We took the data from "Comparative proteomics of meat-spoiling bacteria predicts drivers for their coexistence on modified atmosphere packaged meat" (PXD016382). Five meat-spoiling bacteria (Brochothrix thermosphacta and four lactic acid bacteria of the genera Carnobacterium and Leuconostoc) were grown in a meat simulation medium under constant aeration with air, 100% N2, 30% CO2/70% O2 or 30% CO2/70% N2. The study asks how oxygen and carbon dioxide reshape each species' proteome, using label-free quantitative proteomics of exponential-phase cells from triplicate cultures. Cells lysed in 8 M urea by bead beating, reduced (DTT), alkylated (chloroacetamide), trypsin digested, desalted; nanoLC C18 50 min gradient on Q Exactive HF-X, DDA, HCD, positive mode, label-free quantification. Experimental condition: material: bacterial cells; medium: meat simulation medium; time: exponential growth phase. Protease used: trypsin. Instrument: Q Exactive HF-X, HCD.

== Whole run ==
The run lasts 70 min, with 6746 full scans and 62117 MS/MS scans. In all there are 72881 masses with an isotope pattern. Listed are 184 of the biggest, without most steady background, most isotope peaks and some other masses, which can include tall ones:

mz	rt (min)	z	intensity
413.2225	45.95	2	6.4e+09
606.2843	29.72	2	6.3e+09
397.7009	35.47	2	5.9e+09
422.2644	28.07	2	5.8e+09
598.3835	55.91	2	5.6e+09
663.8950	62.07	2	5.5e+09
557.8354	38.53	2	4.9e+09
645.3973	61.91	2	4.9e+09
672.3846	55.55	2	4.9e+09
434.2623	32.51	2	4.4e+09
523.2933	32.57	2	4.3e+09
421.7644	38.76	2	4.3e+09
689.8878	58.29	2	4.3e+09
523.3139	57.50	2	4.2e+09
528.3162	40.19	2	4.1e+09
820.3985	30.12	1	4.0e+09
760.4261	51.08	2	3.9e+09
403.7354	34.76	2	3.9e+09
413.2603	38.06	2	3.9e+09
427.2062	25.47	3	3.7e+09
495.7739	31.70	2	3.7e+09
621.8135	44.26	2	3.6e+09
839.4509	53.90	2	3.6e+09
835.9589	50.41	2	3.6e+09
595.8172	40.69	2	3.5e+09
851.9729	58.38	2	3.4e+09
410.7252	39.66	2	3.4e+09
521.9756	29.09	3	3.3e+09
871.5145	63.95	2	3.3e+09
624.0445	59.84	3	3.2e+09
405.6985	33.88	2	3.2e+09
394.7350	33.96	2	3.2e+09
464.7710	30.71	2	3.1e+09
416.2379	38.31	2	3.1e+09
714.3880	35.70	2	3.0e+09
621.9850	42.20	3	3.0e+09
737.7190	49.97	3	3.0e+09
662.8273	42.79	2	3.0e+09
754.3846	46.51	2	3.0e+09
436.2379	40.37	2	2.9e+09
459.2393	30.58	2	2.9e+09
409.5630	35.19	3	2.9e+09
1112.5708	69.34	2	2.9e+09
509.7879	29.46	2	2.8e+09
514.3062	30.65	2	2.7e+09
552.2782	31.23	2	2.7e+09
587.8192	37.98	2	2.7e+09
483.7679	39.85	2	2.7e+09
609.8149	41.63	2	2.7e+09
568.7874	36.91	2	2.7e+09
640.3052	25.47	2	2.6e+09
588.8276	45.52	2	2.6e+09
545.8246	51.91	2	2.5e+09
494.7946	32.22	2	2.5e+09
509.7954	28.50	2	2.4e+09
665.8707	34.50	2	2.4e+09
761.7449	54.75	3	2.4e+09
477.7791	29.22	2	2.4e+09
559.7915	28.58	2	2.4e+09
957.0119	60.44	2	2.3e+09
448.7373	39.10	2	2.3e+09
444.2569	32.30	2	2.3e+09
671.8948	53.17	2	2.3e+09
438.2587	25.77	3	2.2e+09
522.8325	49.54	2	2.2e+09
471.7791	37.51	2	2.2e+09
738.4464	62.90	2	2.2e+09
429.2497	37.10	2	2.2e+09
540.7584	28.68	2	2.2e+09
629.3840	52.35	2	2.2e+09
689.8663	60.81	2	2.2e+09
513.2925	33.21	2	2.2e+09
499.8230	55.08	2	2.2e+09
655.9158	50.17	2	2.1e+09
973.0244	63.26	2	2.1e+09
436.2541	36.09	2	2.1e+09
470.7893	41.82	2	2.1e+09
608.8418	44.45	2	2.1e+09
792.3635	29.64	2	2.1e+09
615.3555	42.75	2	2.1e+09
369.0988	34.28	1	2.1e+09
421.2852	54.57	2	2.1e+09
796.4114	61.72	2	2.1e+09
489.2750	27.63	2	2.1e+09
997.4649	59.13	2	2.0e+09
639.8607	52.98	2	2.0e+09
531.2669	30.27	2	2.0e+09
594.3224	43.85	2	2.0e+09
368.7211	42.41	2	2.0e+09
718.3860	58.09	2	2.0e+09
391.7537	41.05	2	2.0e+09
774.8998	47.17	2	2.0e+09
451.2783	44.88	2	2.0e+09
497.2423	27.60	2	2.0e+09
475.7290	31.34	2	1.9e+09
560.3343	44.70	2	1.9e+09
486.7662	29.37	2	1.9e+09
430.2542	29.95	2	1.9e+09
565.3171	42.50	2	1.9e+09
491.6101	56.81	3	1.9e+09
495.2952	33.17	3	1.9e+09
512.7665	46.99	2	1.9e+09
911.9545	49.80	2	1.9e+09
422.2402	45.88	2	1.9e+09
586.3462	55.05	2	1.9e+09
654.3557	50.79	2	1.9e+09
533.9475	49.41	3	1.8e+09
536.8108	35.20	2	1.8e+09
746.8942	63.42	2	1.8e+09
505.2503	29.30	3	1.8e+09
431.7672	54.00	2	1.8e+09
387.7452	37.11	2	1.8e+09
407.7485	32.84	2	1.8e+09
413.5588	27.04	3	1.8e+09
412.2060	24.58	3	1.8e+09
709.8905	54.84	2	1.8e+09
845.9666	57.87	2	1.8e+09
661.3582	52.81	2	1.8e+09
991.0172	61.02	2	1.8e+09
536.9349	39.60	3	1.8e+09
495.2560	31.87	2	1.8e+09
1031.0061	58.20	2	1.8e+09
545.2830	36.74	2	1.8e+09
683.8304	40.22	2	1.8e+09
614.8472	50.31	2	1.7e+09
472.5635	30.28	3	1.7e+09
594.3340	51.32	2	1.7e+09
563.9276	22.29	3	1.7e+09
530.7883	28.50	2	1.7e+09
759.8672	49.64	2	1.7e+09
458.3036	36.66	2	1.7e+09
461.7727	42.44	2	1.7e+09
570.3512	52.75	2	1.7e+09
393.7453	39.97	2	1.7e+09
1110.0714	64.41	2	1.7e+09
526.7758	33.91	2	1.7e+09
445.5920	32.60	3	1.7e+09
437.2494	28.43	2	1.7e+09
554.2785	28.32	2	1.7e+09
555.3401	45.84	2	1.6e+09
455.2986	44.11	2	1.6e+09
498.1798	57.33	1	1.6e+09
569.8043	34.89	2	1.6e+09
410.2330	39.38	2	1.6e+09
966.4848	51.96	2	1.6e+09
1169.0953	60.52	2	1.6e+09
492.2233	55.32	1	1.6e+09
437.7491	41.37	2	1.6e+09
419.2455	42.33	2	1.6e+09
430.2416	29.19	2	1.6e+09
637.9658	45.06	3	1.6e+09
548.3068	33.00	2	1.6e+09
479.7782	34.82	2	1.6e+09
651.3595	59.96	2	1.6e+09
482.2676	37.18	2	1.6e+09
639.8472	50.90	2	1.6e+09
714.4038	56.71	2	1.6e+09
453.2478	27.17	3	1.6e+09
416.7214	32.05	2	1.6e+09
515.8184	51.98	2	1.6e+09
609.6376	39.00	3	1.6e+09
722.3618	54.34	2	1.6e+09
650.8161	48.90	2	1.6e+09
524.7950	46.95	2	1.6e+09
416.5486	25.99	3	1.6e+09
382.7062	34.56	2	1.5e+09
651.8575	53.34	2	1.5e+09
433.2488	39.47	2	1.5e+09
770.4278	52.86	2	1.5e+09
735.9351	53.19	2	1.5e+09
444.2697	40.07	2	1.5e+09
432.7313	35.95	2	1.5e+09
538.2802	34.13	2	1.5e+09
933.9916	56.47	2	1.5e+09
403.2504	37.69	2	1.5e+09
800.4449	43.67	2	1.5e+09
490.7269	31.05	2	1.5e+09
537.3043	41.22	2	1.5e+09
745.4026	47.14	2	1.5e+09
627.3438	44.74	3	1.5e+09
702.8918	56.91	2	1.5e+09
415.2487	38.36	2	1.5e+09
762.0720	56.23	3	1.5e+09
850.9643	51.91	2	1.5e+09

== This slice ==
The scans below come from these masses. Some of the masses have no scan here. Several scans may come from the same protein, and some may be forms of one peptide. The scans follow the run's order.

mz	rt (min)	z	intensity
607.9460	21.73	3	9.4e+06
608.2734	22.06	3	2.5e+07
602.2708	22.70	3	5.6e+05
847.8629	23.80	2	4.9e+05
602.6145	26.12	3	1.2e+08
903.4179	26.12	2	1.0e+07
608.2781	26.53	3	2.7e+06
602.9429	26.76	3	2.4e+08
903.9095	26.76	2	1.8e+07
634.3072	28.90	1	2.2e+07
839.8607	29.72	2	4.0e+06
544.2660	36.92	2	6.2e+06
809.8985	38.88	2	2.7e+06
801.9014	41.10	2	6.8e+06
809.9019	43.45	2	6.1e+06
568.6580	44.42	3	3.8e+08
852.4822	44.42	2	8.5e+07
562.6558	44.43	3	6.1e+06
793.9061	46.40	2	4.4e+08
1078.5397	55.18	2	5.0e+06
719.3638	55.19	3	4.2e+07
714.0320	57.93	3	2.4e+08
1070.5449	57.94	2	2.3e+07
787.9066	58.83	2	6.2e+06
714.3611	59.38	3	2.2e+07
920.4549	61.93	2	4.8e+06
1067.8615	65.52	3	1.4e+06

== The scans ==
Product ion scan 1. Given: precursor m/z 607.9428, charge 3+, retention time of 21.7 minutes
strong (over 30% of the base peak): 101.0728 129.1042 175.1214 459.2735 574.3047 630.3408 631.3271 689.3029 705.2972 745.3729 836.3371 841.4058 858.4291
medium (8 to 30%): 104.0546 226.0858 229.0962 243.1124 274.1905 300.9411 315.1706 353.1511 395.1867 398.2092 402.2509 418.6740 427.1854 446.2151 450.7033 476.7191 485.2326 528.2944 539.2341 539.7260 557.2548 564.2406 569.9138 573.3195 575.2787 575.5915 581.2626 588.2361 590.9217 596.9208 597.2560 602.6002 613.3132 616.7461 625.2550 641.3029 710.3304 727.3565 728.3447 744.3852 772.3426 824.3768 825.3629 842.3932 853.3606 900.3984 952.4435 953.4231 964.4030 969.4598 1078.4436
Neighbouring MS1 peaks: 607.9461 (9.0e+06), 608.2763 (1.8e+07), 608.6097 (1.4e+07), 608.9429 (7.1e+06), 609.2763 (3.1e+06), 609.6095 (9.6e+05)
Fragment matches: y1 +R (175.12), y2 +V (274.19), y3 +Q (402.25), y4 +G (459.27), y5 +N (573.32), y6 +G (630.34), y7 +N (744.39), y8 +N (858.43), b3 +KGE (315.17), b6 +M(+15.99)QD (705.30), b6(2+) (353.15), b7 +M (836.34), b7(2+) (418.67), b8 +Q (964.40), b9 +N (1078.44), b9(2+) (539.73), b11(2+) +NG (625.26), y6-NH3 (613.31), y7-NH3 (727.36), y8-NH3 (841.41), y9-NH3 (969.46), y9-NH3(2+) (485.23), b4-CH4SO (398.21), b7-CH4SO (772.34), b8-CH4SO (900.40), b10-NH3(2+) (588.24), b11-NH3(2+) (616.75), int. NN (229.10), int. QN (243.11), Q immonium (101.07), M immonium (104.05)
Possible peptides:
1) KGEM(+15.99)QDMQNNGNGQVR (55%)
2) KGEMQDM(+15.99)QNNGNGQVR (45%)
Protein: Large ribosomal subunit assembly factor BipA (typA, A0A2R8A0V0)

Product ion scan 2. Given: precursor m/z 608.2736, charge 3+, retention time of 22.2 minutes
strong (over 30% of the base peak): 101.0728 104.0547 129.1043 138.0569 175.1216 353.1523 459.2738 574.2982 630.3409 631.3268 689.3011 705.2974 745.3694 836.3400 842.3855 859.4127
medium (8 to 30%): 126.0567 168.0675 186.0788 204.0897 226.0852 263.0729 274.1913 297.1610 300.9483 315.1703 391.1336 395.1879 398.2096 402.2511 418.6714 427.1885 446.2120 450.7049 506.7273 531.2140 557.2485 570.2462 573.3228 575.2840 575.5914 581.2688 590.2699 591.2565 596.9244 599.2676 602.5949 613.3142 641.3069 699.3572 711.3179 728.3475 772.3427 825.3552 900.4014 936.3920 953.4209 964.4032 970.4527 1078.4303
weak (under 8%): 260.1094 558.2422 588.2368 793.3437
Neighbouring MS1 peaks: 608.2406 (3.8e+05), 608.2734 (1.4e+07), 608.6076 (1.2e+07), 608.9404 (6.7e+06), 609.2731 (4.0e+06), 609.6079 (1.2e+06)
Fragment matches: y1 +R (175.12), y2 +V (274.19), y3 +Q (402.25), y4 +G (459.27), y5 +N(+0.98) (574.30), y6 +G (631.33), y7 +N (745.37), y8 +N (859.41), b3 +KGE (315.17), b5 +M(+15.99)Q (590.27), b6 +D (705.30), b6(2+) (353.15), b7 +M (836.34), b7(2+) (418.67), b8 +Q (964.40), y7-NH3 (728.35), y8-NH3 (842.39), y9-NH3 (970.45), b3-H2O (297.16), b4-CH4SO (398.21), b7-CH4SO (772.34), b8-CH4SO (900.40), b9-NH3(2+) (531.21), b10-NH3(2+) (588.24), parent-NH3(3+) (602.59), int. MQ (260.11), int. M(+15.99)QD (391.13), Q immonium (101.07), M immonium (104.05)
Possible peptides:
1) KGEM(+15.99)QDMQNNGN(+0.98)GQVR (55%)
2) KGEMQDM(+15.99)QNNGN(+0.98)GQVR (25%)
3) KGEMQDM(+15.99)QNN(+0.98)GNGQVR (15%)
Protein: Large ribosomal subunit assembly factor BipA (typA, A0A2R8A0V0)

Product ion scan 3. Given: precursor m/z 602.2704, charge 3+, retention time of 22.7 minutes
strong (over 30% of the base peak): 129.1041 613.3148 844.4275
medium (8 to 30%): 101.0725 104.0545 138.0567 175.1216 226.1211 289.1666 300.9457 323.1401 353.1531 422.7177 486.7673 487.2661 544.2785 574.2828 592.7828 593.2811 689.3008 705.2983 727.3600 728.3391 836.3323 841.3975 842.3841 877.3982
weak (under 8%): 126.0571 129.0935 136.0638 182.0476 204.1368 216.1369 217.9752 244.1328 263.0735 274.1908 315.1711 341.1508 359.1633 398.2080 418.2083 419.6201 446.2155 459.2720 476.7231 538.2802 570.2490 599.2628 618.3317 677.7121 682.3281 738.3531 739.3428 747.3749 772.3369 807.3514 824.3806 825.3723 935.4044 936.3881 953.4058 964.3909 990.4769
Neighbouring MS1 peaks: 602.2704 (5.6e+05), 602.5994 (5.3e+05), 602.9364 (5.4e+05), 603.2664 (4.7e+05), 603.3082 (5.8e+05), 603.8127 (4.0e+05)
Fragment matches: y1 +R (175.12), y2 +V (274.19), y4 +GQ (459.27), y6 +GN(-17.03) (613.31), y7 +N (727.36), y8 +N (841.40), b3 +KGE (315.17), b4 +M (446.22), b5 +Q (574.28), b6 +D (689.30), b7 +M(+15.99) (836.33), b8 +Q (964.39), y8-NH3 (824.38), y9-NH3(2+) (476.72), b7-CH4SO (772.34), Q immonium (101.07), M immonium (104.05)
Possible peptides:
1) KGEMQDM(+15.99)QNNGN(-17.03)GQVR (60%)
2) KGEM(+15.99)QDMQNNGN(-17.03)GQVR (15%)
3) other (25%)
Protein: Large ribosomal subunit assembly factor BipA (typA, A0A2R8A0V0), if the peptide is right

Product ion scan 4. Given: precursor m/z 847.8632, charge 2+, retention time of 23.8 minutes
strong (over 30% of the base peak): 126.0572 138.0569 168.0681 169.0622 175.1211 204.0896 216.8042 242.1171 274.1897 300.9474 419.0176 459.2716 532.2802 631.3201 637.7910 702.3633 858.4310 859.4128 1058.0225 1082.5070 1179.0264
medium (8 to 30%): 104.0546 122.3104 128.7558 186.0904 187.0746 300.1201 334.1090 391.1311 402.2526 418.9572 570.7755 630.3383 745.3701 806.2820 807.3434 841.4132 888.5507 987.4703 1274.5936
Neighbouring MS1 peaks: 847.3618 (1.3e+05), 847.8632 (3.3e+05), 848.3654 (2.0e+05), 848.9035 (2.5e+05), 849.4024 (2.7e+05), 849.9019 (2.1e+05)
Fragment matches: y1 +R (175.12), y2 +V (274.19), y3 +Q (402.25), y4 +G (459.27), y6 +GN(+0.98) (631.32), y7 +N (745.37), y8 +N (859.41), y9 +Q (987.47), b2 +GE (187.07), b3 +M(+15.99) (334.11), b2-H2O (169.06), int. M(+15.99)QD (391.13), M immonium (104.05)
Possible peptides:
1) GEM(+15.99)QDMQNNGN(+0.98)GQVR (50%)
2) GEMQDM(+15.99)QNNGN(+0.98)GQVR (30%)
3) GEM(+15.99)QDMQNN(+0.98)GNGQVR (20%)
Protein: Large ribosomal subunit assembly factor BipA (typA, A0A2R8A0V0)

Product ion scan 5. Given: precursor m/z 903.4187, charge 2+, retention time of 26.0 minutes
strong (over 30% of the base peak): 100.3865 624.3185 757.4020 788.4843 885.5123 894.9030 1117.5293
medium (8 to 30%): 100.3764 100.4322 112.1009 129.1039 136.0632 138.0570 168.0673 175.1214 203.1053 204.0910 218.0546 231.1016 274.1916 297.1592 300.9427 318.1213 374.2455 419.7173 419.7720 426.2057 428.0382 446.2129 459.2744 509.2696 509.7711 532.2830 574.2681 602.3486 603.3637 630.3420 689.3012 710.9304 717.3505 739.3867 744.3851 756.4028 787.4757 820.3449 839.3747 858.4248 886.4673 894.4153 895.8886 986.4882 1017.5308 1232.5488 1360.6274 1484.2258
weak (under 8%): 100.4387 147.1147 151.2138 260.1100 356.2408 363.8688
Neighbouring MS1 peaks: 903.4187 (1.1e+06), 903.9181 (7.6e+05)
Fragment matches: y1 +R (175.12), y2 +V (274.19), y4 +GQ (459.27), y6 +GN (630.34), y7 +N (744.39), y8 +N (858.42), y9 +Q (986.49), y10 +M (1117.53), y11 +D (1232.55), y12 +Q (1360.63), y15(2+) +GEM (839.37), b4 (446.21), b5 +Q (574.27), b6 +D (689.30), b7 +M (820.34), b3-H2O (297.16), parent-H2O(2+) (894.42), parent-NH3(2+) (894.90)
Possible peptides:
1) KGEMQDMQNNGNGQVR (99%)
Protein: Large ribosomal subunit assembly factor BipA (typA, A0A2R8A0V0)

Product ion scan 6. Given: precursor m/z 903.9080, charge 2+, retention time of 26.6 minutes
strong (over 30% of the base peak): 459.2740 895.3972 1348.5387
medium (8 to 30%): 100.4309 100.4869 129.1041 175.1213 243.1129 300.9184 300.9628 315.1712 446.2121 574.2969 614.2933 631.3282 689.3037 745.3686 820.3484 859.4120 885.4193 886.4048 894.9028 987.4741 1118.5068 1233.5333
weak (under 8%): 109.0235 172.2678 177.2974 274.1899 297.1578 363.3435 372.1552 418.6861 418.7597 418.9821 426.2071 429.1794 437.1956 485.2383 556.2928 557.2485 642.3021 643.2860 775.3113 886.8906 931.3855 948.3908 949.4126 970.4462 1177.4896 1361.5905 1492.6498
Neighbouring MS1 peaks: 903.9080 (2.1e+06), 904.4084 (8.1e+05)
Compared with scan 5, the neutral mass is about 0.98 Da heavier. Recurring here: scan 5's b4, b6, b7, y1, y2 and y4. Shifted by that mass: that scan's y6 to 631.33, y7 to 745.37, y8 to 859.41, y9 to 987.47, y10 to 1118.51.
Fragment matches: y1 +R (175.12), y2 +V (274.19), y4 +GQ (459.27), y5 +N(+0.98) (574.30), y6 +G (631.33), y7 +N (745.37), y8 +N (859.41), y9 +Q (987.47), y10 +M (1118.51), y11 +D (1233.53), y12 +Q (1361.59), y13 +M (1492.65), b3 +KGE (315.17), b4 +M (446.21), b6 +QD (689.30), b7 +M (820.35), b8 +Q (948.39), b12 (1348.54), y6-NH3 (614.29), y9-NH3 (970.45), b3-H2O (297.16), b4-NH3 (429.18), b5-NH3 (557.25), b8-NH3 (931.39), parent-H2O(2+) (894.90), parent-NH3(2+) (895.40), int. QN (243.11)
Possible peptides:
1) KGEMQDMQNNGN(+0.98)GQVR (99%)
Protein: Large ribosomal subunit assembly factor BipA (typA, A0A2R8A0V0)

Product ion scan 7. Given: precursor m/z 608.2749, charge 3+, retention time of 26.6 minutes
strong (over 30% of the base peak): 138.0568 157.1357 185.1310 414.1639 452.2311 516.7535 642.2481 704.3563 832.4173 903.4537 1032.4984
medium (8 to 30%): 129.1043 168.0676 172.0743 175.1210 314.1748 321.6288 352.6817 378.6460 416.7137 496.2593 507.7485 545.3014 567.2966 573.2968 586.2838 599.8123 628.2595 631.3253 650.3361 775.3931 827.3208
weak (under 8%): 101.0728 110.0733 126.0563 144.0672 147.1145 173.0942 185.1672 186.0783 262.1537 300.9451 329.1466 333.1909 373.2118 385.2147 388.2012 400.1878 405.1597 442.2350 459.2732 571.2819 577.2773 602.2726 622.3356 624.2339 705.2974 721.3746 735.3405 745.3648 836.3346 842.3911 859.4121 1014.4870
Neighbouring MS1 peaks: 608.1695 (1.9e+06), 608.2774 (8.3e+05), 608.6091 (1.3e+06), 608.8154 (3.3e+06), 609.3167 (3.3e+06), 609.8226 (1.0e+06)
Against scan 6, this peptide measures about 16.00 Da heavier. Shared peaks include scan 6's y1, y4, y6, y7 and y8. Shifted by that mass: scan 6's b6 to 705.30, b7 to 836.33.
Fragment matches: y1 +R (175.12), y4 +GQV (459.27), y6 +GN(+0.98) (631.33), y7 +N (745.36), y8 +N (859.41), b6 (705.30), b7 +M (836.33), y8-NH3 (842.39), parent-H2O(3+) (602.27), Q immonium (101.07)
Possible peptides:
1) KGEM(+15.99)QDMQNNGN(+0.98)GQVR (50%)
2) KGEMQDM(+15.99)QNNGN(+0.98)GQVR (5%)
3) other (45%)
Protein: Large ribosomal subunit assembly factor BipA (typA, A0A2R8A0V0), if the peptide is right

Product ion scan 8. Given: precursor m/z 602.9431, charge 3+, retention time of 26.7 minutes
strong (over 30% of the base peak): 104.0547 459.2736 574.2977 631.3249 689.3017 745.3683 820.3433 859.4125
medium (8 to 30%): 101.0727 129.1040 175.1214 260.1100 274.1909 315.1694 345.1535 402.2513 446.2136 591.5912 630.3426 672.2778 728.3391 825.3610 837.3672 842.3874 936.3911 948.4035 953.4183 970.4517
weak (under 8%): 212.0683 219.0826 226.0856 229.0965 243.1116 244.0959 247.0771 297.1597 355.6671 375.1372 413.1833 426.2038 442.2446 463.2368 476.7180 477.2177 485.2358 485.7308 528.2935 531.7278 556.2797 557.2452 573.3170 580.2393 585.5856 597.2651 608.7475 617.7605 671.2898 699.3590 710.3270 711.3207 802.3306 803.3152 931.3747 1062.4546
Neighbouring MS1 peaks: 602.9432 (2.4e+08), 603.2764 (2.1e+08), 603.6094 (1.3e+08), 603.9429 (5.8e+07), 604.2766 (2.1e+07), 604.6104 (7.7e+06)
Same neutral mass as scan 6, in a different charge state and at about the same time. Recurring here: that scan's b8, y1, y2, y4, y5, y6, y7 and y8.
Fragment matches: y1 +R (175.12), y2 +V (274.19), y3 +Q (402.25), y4 +G (459.27), y5 +N(+0.98) (574.30), y6 +G (631.32), y7 +N (745.37), y8 +N (859.41), b3 +KGE (315.17), b4 +M (446.21), b6 +QD (689.30), b6(2+) (345.15), b7 +M (820.34), b8 +Q (948.40), b9 +N (1062.45), b9(2+) (531.73), y4-NH3 (442.24), y7-NH3 (728.34), y8-NH3 (842.39), y9-NH3 (970.45), y9-NH3(2+) (485.73), b3-H2O (297.16), b5-NH3 (557.25), b6-H2O (671.29), b6-NH3 (672.28), b7-H2O (802.33), b7-NH3 (803.32), b8-NH3 (931.37), b10-NH3(2+) (580.24), b11-NH3(2+) (608.75), parent-NH3(3+) (597.27), int. DM-CO (219.08), int. NN (229.10), int. QN (243.11), int. QD (244.10), int. DM (247.08), int. MQ (260.11), int. MQD (375.14), Q immonium (101.07), M immonium (104.05)
Possible peptides:
1) KGEMQDMQNNGN(+0.98)GQVR (90%)
2) KGEMQDMQNN(+0.98)GNGQVR (5%)
Protein: Large ribosomal subunit assembly factor BipA (typA, A0A2R8A0V0)

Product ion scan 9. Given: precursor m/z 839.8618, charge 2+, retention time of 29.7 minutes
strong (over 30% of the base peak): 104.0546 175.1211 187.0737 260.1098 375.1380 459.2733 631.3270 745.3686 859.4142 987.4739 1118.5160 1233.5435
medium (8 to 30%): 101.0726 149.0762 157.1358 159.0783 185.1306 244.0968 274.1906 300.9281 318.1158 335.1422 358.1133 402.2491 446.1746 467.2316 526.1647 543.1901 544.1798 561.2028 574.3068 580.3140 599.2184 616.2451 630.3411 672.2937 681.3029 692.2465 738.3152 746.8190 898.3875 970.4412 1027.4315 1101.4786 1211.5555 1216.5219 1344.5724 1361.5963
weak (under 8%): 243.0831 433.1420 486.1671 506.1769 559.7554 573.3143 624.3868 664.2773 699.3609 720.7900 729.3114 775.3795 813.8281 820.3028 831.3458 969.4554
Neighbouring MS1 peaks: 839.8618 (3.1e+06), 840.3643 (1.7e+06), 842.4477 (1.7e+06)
Relative to scan 6, the neutral mass is about 128.09 Da lighter. Shared peaks include scan 6's y5, y6, y7, y8, y9, y10, y11 and y12. Moved by the same mass: that scan's b3 to 187.07 (b2 here), b4 to 318.12 (b3 here), b6 to 561.20 (b5 here), b7 to 692.25 (b6 here), b8 to 820.30 (b7 here).
Fragment matches: y1 +R (175.12), y2 +V (274.19), y3 +Q (402.25), y4 +G (459.27), y5 +N(+0.98) (574.31), y6 +G (631.33), y7 +N (745.37), y8 +N (859.41), y9 +Q (987.47), y10 +M (1118.52), y10(2+) (559.76), y11 +D (1233.54), y12 +Q (1361.60), y12(2+) (681.30), y13(2+) +M (746.82), b2 +GE (187.07), b3 +M (318.12), b4 +Q (446.17), b5 +D (561.20), b6 +M (692.25), b7 +Q (820.30), y9-NH3 (970.44), y10-NH3 (1101.48), y11-NH3 (1216.52), y12-NH3 (1344.57), y12-H2O(2+) (672.29), y13-NH3(2+) (738.32), b5-H2O (543.19), b5-NH3 (544.18), a2 (159.08), parent-NH3(2+) (831.35), int. QD (244.10), int. MQ (260.11), int. MQD (375.14), int. MQDM (506.18), Q immonium (101.07), M immonium (104.05)
Possible peptides:
1) GEMQDMQNNGN(+0.98)GQVR (70%)
2) GEMQDMQNN(+0.98)GNGQVR (30%)
Protein: Large ribosomal subunit assembly factor BipA (typA, A0A2R8A0V0)

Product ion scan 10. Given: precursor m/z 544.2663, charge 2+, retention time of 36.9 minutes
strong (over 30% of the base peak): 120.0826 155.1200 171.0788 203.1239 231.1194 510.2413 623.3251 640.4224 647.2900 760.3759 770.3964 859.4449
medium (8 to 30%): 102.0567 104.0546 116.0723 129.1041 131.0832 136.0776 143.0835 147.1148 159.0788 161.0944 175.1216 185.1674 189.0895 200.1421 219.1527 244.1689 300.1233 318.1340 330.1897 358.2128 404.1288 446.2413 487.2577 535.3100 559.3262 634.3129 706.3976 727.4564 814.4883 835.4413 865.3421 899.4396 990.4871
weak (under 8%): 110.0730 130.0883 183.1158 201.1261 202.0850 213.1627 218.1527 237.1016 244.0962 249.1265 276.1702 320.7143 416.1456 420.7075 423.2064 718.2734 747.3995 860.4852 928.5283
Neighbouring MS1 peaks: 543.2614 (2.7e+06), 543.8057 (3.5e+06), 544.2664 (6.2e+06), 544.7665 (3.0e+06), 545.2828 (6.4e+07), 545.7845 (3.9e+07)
Fragment matches: y1 +R (175.12), y2 +T (276.17), y3 +M(+15.99) (423.21), y4 +S (510.24), y5 +L (623.33), y6 +F (770.40), y7 +E (899.44), b2 +ST (189.09), b3 +E (318.13), y4-CH4SO (446.24), y5-CH4SO (559.33), y6-CH4SO (706.40), y7-CH4SO (835.44), b2-H2O (171.08), b3-H2O (300.12), a2 (161.09), E immonium (102.06), M immonium (104.05), F immonium (120.08)
Possible peptides:
1) STEFLSM(+15.99)TR (99%)
Protein: Large ribosomal subunit assembly factor BipA (typA, A0A2R8A0V0)

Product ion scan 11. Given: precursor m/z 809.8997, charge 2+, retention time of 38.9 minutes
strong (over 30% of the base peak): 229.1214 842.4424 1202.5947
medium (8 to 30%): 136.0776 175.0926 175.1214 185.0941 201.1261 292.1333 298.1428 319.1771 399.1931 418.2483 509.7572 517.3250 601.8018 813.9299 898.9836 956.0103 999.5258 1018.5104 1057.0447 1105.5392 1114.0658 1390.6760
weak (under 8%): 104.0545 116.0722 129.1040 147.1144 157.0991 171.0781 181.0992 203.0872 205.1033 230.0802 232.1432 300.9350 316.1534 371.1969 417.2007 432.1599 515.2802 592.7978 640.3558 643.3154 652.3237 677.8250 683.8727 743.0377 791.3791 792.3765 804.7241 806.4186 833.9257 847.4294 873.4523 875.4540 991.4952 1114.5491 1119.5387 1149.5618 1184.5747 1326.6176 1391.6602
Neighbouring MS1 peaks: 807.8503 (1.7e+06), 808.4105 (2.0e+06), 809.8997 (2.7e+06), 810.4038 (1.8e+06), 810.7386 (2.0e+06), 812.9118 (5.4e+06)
Fragment matches: y1 +R (175.12), y2 +G (232.14), y3 +S (319.18), y4 +V (418.25), y7 +AW(+31.99)V (806.42), y9 +PD (1018.51), y9(2+) (509.76), y10 +S (1105.54), y11 +P (1202.59), y11(2+) (601.80), y12(2+) +T (652.32), y13 +S (1390.68), b2 +VE (229.12), b3 +S (316.15), b4 +T (417.20), y11-H2O (1184.57), y11-H2O(2+) (592.80), y12-H2O(2+) (643.32), b3-H2O (298.14), b4-H2O (399.19), a2 (201.13), int. PS-CO (157.10), int. PS (185.09)
Possible peptides:
1) VESTPSPDAW(+31.99)VVSGR (85%)
2) other (15%)
Protein: Large ribosomal subunit assembly factor BipA (typA, A0A2R8A0V0)

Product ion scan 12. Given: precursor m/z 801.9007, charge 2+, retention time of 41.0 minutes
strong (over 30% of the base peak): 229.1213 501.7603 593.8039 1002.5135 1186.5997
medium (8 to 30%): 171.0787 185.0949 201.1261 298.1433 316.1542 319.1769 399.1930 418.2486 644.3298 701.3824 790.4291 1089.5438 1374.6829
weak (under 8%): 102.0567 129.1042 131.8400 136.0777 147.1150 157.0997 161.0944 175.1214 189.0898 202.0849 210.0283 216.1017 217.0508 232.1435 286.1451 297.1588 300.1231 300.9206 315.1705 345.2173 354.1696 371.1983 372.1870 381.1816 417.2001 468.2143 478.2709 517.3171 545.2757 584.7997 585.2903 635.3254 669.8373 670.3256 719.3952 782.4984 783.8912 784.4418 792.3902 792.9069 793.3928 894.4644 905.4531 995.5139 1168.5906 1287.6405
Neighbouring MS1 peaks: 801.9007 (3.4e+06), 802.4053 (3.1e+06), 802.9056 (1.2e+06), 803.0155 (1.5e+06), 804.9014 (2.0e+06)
Compared with scan 11, the neutral mass is about 16.00 Da lighter. The peaks in common include that scan's b2, b3, b4, y1, y2, y3 and y4. Moved by the same mass, divided by the ion's charge: that scan's y7 to 790.43, y9 to 1002.51, y9(2+) to 501.76, y10 to 1089.54, y11 to 1186.60.
Fragment matches: y1 +R (175.12), y2 +G (232.14), y3 +S (319.18), y4 +V (418.25), y5 +V (517.32), y6 +W(+15.99) (719.40), y7 +A (790.43), y8 +D (905.45), y9 +P (1002.51), y9(2+) (501.76), y10 +S (1089.54), y10(2+) (545.28), y11 +P (1186.60), y11(2+) (593.80), y12 +T (1287.64), y12(2+) (644.33), y13 +S (1374.68), b2 +VE (229.12), b3 +S (316.15), b4 +T (417.20), y6-H2O (701.38), y11-H2O (1168.59), y11-H2O(2+) (584.80), y11-NH3(2+) (585.29), y12-H2O(2+) (635.33), b3-H2O (298.14), b4-H2O (399.19), a2 (201.13), parent-NH3(2+) (793.39), int. PS-CO (157.10), int. ST-CO (161.09), int. ST-H2O (171.08), int. PS (185.09), int. ST (189.09), int. STP (286.15), int. SPD (300.12), int. PSPDA (468.21), E immonium (102.06)
Possible peptides:
1) VESTPSPDAW(+15.99)VVSGR (90%)
Protein: Large ribosomal subunit assembly factor BipA (typA, A0A2R8A0V0)

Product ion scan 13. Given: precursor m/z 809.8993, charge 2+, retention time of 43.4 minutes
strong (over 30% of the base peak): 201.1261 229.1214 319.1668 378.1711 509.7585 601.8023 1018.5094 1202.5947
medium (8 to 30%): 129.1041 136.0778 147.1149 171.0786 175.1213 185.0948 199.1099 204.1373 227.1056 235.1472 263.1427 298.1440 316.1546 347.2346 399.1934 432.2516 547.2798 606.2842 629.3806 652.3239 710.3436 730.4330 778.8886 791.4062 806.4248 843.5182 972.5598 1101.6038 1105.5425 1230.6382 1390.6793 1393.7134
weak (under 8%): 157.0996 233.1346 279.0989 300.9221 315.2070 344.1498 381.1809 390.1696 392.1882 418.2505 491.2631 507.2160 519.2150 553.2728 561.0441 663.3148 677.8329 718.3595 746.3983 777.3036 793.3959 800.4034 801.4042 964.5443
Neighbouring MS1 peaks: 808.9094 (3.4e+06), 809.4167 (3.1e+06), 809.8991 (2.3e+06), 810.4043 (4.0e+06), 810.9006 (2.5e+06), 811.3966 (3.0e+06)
The same precursor as scan 11, but 5 min later. The peaks in common include that scan's y7, y9, y9(2+), y10, y11, y11(2+), y12(2+) and y13.
Fragment matches: y1 +R (175.12), y4 +VSG (418.25), y7 +AW(+31.99)V (806.42), y9 +PD (1018.51), y9(2+) (509.76), y10 +S (1105.54), y10(2+) (553.27), y11 +P (1202.59), y11(2+) (601.80), y12(2+) +T (652.32), y13 +S (1390.68), b2 +VE (229.12), b3 +S (316.15), y6-NH3 (718.36), b3-H2O (298.14), b4-H2O (399.19), a2 (201.13), int. PS-CO (157.10), int. PS (185.09), int. TP (199.11)
Possible peptides:
1) VESTPSPDAW(+31.99)VVSGR (85%)
2) other (15%)
Protein: Large ribosomal subunit assembly factor BipA (typA, A0A2R8A0V0)

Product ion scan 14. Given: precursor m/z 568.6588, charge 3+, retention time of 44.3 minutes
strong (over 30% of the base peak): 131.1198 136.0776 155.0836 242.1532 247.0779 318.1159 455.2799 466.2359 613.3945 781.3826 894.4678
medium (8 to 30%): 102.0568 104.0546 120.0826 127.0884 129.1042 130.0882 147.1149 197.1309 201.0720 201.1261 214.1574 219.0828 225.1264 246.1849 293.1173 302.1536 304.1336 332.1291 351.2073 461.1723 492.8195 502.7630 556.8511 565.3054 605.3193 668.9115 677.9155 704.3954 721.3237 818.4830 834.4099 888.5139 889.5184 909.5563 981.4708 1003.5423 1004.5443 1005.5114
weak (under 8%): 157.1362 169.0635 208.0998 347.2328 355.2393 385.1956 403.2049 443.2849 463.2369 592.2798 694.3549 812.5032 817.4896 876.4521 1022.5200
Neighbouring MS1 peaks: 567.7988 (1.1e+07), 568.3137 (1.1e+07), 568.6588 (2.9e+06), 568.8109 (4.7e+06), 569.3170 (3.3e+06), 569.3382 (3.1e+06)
Fragment matches: y1 +K (147.11), y2 +V (246.18), y8(2+) (443.28), y9(2+) +V (492.82), y10(2+) +Q (556.85), y11(2+) +L (613.39), y12(2+) +E (677.92), y1-H2O (129.10), y1-NH3 (130.09), y12-H2O(2+) (668.91), b2-H2O (169.06), b3-H2O (332.13), b4-H2O (461.17), a1 (102.06), Y immonium (136.08)
Possible peptides:
1) EGYELQVSRPSVIVK (99%)
Protein: Large ribosomal subunit assembly factor BipA (typA, A0A2R8A0V0)
Likely co-fragmented peptide: MDAIVEESLK, charge 2, m/z 567.80; its peaks: b2 (247.08), b3 (318.12), y3 (347.23), y5 (605.32), y6 (704.40), y8 (888.51), y9 (1003.54)

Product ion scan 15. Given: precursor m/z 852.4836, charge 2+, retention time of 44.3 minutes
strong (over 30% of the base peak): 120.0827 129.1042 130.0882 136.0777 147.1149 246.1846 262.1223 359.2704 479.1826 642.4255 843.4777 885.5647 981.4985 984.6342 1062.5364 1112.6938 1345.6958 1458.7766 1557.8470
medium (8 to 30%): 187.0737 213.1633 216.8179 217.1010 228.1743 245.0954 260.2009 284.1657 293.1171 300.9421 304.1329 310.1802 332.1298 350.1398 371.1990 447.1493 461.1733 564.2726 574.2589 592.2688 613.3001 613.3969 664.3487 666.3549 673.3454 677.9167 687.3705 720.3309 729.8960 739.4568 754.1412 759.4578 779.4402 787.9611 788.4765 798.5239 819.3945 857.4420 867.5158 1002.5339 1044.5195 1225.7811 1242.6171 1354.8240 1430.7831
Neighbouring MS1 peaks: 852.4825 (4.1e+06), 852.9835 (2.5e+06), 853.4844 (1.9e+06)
Same neutral mass as scan 14, in a different charge state and at about the same time. Recurring here: that scan's y1, y2, y11(2+) and y12(2+).
Fragment matches: y1 +K (147.11), y2 +V (246.18), y3 +I (359.27), y6 +PSV (642.43), y7 +R (798.52), y8 +S (885.56), y9 +V (984.63), y10 +Q (1112.69), y11 +L (1225.78), y11(2+) (613.40), y12 +E (1354.82), y12(2+) (677.92), y14(2+) +GY (787.96), b2 +EG (187.07), b3 +Y (350.14), b4 +E (479.18), b5 +L (592.27), b6 +Q (720.33), b7 +V (819.39), b9 +SR (1062.54), b12 +PSV (1345.70), b12(2+) (673.35), b13 +I (1458.78), b13(2+) (729.90), b14 +V (1557.85), y1-H2O (129.10), y1-NH3 (130.09), y2-H2O (228.17), y14-NH3(2+) (779.44), b3-H2O (332.13), b4-H2O (461.17), b5-H2O (574.26), b9-H2O (1044.52), b12-H2O(2+) (664.35), a5 (564.27), a13 (1430.78), parent-H2O(2+) (843.48), int. VI (213.16), int. PSV (284.17), int. YE (293.12), int. ELQ (371.20), Y immonium (136.08)
Possible peptides:
1) EGYELQVSRPSVIVK (99%)
Protein: Large ribosomal subunit assembly factor BipA (typA, A0A2R8A0V0)

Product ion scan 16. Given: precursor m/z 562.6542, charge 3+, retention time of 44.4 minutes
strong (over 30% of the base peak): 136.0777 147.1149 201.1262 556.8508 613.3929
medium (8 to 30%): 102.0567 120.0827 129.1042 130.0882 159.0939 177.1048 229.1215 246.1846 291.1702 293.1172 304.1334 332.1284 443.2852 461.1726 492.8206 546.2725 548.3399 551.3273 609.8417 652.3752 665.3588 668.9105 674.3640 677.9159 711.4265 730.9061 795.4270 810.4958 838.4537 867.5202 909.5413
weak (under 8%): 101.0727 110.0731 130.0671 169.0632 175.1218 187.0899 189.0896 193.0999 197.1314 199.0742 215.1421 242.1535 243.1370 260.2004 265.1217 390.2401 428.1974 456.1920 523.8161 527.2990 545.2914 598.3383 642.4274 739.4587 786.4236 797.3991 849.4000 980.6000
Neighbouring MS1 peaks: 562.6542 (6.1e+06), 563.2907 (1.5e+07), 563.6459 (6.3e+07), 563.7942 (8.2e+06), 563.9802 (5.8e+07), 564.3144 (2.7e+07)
Compared with scan 15, this peptide measures about 18.01 Da lighter. Shared peaks include that scan's y1, y2, y6, y11(2+) and y12(2+). Moved by the same mass: scan 15's b2 to 169.06, b3 to 332.13, b4 to 461.17.
Fragment matches: y1 +K (147.11), y2 +V (246.18), y6 (642.43), y8(2+) +SR (443.29), y9(2+) +V (492.82), y10(2+) +Q (556.85), y11(2+) +L (613.39), y12(2+) +E (677.92), b2 +(-18.01)-EG (169.06), b3 +Y (332.13), b4 +E (461.17), y1-H2O (129.10), y1-NH3 (130.09), y10-NH3(2+) (548.34), y12-H2O(2+) (668.91), a3 (304.13), int. EL-CO (215.14), int. LQ (242.15), int. EL (243.14), int. YE-CO (265.12), int. YE (293.12), Q immonium (101.07), E immonium (102.06), Y immonium (136.08)
Possible peptides:
1) (-18.01)-EGYELQVSRPSVIVK (75%)
2) other (25%)
Protein: Large ribosomal subunit assembly factor BipA (typA, A0A2R8A0V0), if the peptide is right

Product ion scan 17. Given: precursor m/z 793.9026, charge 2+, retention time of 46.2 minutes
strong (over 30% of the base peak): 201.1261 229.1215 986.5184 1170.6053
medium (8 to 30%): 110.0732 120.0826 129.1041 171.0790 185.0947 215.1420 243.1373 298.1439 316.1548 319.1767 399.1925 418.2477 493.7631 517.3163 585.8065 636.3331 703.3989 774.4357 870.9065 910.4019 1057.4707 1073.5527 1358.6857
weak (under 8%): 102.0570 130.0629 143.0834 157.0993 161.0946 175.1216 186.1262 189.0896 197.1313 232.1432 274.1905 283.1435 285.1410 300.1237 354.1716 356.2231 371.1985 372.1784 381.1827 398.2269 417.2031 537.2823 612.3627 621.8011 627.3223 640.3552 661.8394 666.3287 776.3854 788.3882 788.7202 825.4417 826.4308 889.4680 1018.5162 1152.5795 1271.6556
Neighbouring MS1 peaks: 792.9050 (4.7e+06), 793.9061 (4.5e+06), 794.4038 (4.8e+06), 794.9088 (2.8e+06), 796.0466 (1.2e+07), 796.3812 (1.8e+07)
Against scan 12, the neutral mass is about 16.00 Da lighter. Recurring here: that scan's b2, b3, b4, y1, y2, y3, y4 and y5. Shifted by that mass, divided by the ion's charge: that scan's y6 to 703.40, y7 to 774.44, y8 to 889.47, y9 to 986.52, y9(2+) to 493.76.
Fragment matches: y1 +R (175.12), y2 +G (232.14), y3 +S (319.18), y4 +V (418.25), y5 +V (517.32), y6 +W (703.40), y7 +A (774.44), y8 +D (889.47), y9 +P (986.52), y9(2+) (493.76), y10 +S (1073.55), y10(2+) (537.28), y11 +P (1170.61), y11(2+) (585.81), y12 +T (1271.66), y12(2+) (636.33), y13 +S (1358.69), b2 +VE (229.12), b3 +S (316.15), b4 +T (417.20), y12-H2O(2+) (627.32), b3-H2O (298.14), b4-H2O (399.19), a2 (201.13), int. PS-CO (157.10), int. ST-CO (161.09), int. ST-H2O (171.08), int. PS (185.09), int. ST (189.09), int. SPD (300.12), E immonium (102.06)
Possible peptides:
1) VESTPSPDAWVVSGR (99%)
Protein: Large ribosomal subunit assembly factor BipA (typA, A0A2R8A0V0)
Likely co-fragmented peptide: EILFHPNATDGKFDEETFNR, charge 3, m/z 794.06; its peaks: b2 (243.14), b3 (356.22), b5 (640.36), y5 (666.33), y7 (910.40), y8 (1057.47)

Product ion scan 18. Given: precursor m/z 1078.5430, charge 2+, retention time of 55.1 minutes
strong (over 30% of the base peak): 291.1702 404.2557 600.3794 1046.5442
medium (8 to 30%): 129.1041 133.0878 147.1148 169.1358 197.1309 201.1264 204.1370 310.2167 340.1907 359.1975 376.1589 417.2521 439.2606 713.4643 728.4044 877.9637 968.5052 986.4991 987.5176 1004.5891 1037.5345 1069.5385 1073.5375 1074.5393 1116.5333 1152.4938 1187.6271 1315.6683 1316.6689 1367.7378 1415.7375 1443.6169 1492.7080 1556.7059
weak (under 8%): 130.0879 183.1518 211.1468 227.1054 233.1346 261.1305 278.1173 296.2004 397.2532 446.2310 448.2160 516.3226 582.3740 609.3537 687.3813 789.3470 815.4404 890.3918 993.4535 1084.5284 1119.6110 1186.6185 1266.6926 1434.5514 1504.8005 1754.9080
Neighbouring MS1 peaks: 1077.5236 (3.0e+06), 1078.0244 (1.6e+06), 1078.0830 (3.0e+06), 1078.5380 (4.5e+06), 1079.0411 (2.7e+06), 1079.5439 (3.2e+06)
Fragment matches: y1 +K (147.11), y2 +G (204.14), y3 +S (291.17), y4 +L (404.26), y6 +PV (600.38), y7 +L (713.46), y9 +QY (1004.59), y10 +D (1119.61), y11 +F (1266.69), y12 +T (1367.74), y13 +H (1504.80), y17(2+) (968.51), b3 +GYG (278.12), b7 (789.35), b8 +T (890.39), b10 +FD (1152.49), b12 +QY (1443.62), b13 +L (1556.71), y1-H2O (129.10), y1-NH3 (130.09), y6-H2O (582.37), b13-CH4SO (1492.71), parent-CH4SO(2+) (1046.54), parent-H2O(2+) (1069.54), int. PV-CO (169.14), int. LP-CO (183.15), int. PV (197.13), int. LS (201.13), int. LP (211.15), int. IM(+15.99)-CO (233.13), int. IM(+15.99) (261.13), int. LPV (310.22), int. PVLS (397.25)
Possible peptides:
1) GYGIM(+15.99)NHTFDQYLPVLSGK (99%)
Protein: Large ribosomal subunit assembly factor BipA (typA, A0A2R8A0V0)

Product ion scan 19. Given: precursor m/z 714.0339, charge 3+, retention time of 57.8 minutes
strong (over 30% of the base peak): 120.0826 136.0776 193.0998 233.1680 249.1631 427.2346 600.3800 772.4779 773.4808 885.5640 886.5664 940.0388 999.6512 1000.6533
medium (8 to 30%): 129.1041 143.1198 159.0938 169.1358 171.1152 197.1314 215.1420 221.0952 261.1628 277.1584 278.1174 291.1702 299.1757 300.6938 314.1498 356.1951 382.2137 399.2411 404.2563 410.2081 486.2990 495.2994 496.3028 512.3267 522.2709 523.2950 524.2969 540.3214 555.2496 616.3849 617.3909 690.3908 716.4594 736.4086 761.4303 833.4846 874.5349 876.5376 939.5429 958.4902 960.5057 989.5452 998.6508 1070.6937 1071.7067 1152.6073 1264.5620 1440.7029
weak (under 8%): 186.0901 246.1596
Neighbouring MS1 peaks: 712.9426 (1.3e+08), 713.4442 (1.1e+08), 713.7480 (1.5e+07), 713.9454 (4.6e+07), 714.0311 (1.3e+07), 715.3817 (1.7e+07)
Against scan 18, the neutral mass is about 15.99 Da lighter. The peaks in common include that scan's b3, y3, y4 and y6. Shifted by that mass, divided by the ion's charge: scan 18's y17(2+) to 960.51.
Fragment matches: y3 +SGK (291.17), y4 +L (404.26), y6 +PV (600.38), y6(2+) (300.69), y8 +YL (876.54), y17(2+) (960.51), b2 +GY (221.10), b3 +G (278.12), b11 (1264.56), y1-H2O (129.10), y5-NH3 (486.30), a2 (193.10), F immonium (120.08), Y immonium (136.08)
Possible peptides:
1) GYGIMNHTFDQYLPVLSGK (90%)
Protein: Large ribosomal subunit assembly factor BipA (typA, A0A2R8A0V0)
Likely co-fragmented peptide: LGANAILGVSIAVAR, charge 2, m/z 712.94; its peaks: b2 (171.12), y2 (246.16), b4 (356.20), b5 (427.23), b6 (540.32), y6 (616.38), y8 (772.48), y9 (885.56), y10 (998.65)

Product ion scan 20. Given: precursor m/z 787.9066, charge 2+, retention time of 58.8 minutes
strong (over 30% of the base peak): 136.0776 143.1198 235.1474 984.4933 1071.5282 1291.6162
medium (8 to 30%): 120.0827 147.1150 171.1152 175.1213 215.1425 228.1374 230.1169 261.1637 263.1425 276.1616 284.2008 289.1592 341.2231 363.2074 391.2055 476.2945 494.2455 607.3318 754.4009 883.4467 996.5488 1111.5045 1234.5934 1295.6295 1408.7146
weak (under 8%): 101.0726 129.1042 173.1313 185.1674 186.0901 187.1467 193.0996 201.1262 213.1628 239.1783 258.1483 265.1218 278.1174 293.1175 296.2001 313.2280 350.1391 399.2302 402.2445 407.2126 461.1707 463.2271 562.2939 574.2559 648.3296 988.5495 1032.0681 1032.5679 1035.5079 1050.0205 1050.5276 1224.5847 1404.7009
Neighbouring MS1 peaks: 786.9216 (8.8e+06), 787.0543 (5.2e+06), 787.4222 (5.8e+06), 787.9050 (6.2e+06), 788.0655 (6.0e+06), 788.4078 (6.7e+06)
Fragment matches: y1 +R (175.12), y3 +MT (407.21), y4 +S (494.25), y5 +L (607.33), y6 +F (754.40), y7 +E (883.45), y8 +T (984.49), y9 +S (1071.53), y10 +Y (1234.59), y11 +G (1291.62), y12 +I (1404.70), b2 +GL (171.12), b3 +I (284.20), b4 +G (341.22), a2 (143.12), a4 (313.23), int. LS-CO (173.13), int. LS (201.13), int. FL (261.16), F immonium (120.08), Y immonium (136.08)
Possible peptides:
1) GLIGYSTEFLSMTR (99%)
Protein: Large ribosomal subunit assembly factor BipA (typA, A0A2R8A0V0)

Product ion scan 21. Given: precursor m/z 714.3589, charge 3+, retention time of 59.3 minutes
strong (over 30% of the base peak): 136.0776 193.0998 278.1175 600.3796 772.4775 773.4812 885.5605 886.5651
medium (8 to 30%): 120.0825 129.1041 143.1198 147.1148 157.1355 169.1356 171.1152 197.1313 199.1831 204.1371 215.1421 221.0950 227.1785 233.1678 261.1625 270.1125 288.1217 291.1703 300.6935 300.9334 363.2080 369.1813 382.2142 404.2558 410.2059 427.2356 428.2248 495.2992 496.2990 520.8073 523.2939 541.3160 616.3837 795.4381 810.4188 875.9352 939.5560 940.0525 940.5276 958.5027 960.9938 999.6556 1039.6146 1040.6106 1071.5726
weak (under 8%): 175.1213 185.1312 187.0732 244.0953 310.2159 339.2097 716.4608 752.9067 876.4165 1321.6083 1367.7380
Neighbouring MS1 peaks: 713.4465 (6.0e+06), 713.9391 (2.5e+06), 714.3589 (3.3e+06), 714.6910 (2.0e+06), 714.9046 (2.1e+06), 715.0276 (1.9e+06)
Against scan 19, the neutral mass is about 0.97 Da heavier. Recurring here: scan 19's b2, b3, y3, y4, y6 and y6(2+). Moved by the same mass, divided by the ion's charge: that scan's y17(2+) to 960.99.
Fragment matches: y1 +K (147.11), y2 +G (204.14), y3 +S (291.17), y4 +L (404.26), y6 +PV (600.38), y6(2+) (300.69), y12 (1367.74), y13(2+) +H (752.91), y14(2+) +N(+0.98) (810.42), y15(2+) +M (875.94), y17(2+) +GI (960.99), b2 +GY (221.10), b3 +G (278.12), y1-H2O (129.10), a2 (193.10), int. GI-CO (143.12), int. PV-CO (169.14), int. GI (171.12), int. PV (197.13), int. DQ (244.10), int. LPV (310.22), F immonium (120.08), Y immonium (136.08)
Possible peptides:
1) GYGIMN(+0.98)HTFDQYLPVLSGK (98%)
Protein: Large ribosomal subunit assembly factor BipA (typA, A0A2R8A0V0)

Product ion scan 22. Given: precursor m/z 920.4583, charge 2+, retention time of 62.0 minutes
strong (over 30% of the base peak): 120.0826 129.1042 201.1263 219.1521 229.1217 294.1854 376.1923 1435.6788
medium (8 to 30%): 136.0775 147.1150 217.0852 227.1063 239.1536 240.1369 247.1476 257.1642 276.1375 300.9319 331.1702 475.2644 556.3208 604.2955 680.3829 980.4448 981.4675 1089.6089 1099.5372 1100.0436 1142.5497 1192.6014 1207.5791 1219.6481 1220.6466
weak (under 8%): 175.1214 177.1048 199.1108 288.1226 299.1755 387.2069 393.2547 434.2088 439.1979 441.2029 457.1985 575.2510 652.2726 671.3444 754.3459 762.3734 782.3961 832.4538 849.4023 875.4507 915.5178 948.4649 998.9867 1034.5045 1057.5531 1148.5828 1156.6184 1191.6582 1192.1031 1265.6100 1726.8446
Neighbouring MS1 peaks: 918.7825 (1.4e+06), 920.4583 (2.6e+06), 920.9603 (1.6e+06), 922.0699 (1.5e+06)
Fragment matches: y1 +R (175.12), y10 (1089.61), y11 +M (1220.65), b2 +TP (199.11), b4 +EE (457.20), Y immonium (136.08)
Possible peptides:
1) TPEEYMGSIIESLSQR (80%)
2) other (20%)
Protein: Large ribosomal subunit assembly factor BipA (typA, A0A2R8A0V0), if the peptide is right

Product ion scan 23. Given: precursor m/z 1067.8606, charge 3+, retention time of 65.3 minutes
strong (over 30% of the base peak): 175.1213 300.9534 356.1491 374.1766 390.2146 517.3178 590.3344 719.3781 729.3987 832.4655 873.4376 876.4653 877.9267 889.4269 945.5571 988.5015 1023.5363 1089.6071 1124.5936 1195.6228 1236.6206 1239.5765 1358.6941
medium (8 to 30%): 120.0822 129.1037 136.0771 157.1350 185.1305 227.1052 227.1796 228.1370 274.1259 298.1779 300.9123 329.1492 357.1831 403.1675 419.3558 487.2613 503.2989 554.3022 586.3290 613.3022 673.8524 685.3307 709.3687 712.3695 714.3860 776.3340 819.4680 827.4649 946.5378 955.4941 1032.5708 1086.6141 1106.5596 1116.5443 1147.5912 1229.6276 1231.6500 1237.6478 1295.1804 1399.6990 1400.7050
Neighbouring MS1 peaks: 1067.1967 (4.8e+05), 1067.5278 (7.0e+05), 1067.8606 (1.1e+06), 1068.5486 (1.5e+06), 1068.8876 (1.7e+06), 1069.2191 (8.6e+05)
Fragment matches: y1 +R (175.12), y3 +SQ (390.21), y4 +L (503.30), y5 +S (590.33), y6 +E (719.38), y7 +I (832.47), y8 +I (945.56), y9 +S (1032.57), y10 +G (1089.61), y11 +M(+15.99) (1236.62), y12 +Y (1399.70), y15(2+) +PEE (877.93), y19(2+) (1106.56), b2 +LC(+57.02) (274.13), b3 +E (403.17), b6 +PFE (776.33), b7 +L (889.43), b8 +V (988.50), b9 +Q (1116.54), b10 +I (1229.63), int. PEE (356.15), int. QID (357.18), int. EPF (374.18), int. PFEL (487.26), int. PFELV (586.33), int. PFELVQ (714.39), F immonium (120.08), Y immonium (136.08), y12 isotope (1400.71)
Possible peptides:
1) LC(+57.02)EPFELVQIDTPEEYM(+15.99)GSIIESLSQR via the M+2 peak (99%)
Protein: Large ribosomal subunit assembly factor BipA (typA, A0A2R8A0V0)

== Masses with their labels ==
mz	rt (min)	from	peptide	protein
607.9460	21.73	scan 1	KGEM(+15.99)QDMQNNGNGQVR (site uncertain)	typA
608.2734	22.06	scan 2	KGEM(+15.99)QDMQNNGN(+0.98)GQVR (site uncertain)	typA
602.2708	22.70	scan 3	KGEMQDM(+15.99)QNNGN(-17.03)GQVR (uncertain)	typA, if the peptide is right
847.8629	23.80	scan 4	GEM(+15.99)QDMQNNGN(+0.98)GQVR (site uncertain)	typA
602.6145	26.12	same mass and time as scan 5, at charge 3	KGEMQDMQNNGNGQVR	typA
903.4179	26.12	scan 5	KGEMQDMQNNGNGQVR	typA
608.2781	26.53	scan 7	KGEM(+15.99)QDMQNNGN(+0.98)GQVR (uncertain)	typA, if the peptide is right
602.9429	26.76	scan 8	KGEMQDMQNNGN(+0.98)GQVR (site uncertain)	typA
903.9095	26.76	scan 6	KGEMQDMQNNGN(+0.98)GQVR	typA
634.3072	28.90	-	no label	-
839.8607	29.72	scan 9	GEMQDMQNNGN(+0.98)GQVR (site uncertain)	typA
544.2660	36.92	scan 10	STEFLSM(+15.99)TR	typA
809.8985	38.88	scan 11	VESTPSPDAW(+31.99)VVSGR	typA
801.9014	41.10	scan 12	VESTPSPDAW(+15.99)VVSGR	typA
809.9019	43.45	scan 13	VESTPSPDAW(+31.99)VVSGR	typA
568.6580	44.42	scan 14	EGYELQVSRPSVIVK	typA
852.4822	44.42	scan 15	EGYELQVSRPSVIVK	typA
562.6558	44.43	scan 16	(-18.01)-EGYELQVSRPSVIVK (uncertain)	typA, if the peptide is right
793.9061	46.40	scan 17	VESTPSPDAWVVSGR	typA
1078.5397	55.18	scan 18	GYGIM(+15.99)NHTFDQYLPVLSGK	typA
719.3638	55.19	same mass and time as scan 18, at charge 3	GYGIM(+15.99)NHTFDQYLPVLSGK	typA
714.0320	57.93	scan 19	GYGIMNHTFDQYLPVLSGK	typA
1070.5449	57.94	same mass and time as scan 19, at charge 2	GYGIMNHTFDQYLPVLSGK	typA
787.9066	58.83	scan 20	GLIGYSTEFLSMTR	typA
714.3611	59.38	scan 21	GYGIMN(+0.98)HTFDQYLPVLSGK	typA
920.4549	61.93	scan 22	TPEEYMGSIIESLSQR (uncertain)	typA, if the peptide is right
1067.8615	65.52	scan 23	LC(+57.02)EPFELVQIDTPEEYM(+15.99)GSIIESLSQR via the M+2 peak	typA

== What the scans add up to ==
- Scans 1, 2, 4, 5, 6, 8, 9, 10, 11, 12, 13, 14, 15, 17, 18, 19, 20, 21 and 23: 8 peptides of Large ribosomal subunit assembly factor BipA (typA, A0A2R8A0V0). These scans cover residues 351-365, 380-394, 400-442 and 451-483 of its 614 residues. Scans 3, 7, 16 and 22 may belong here too.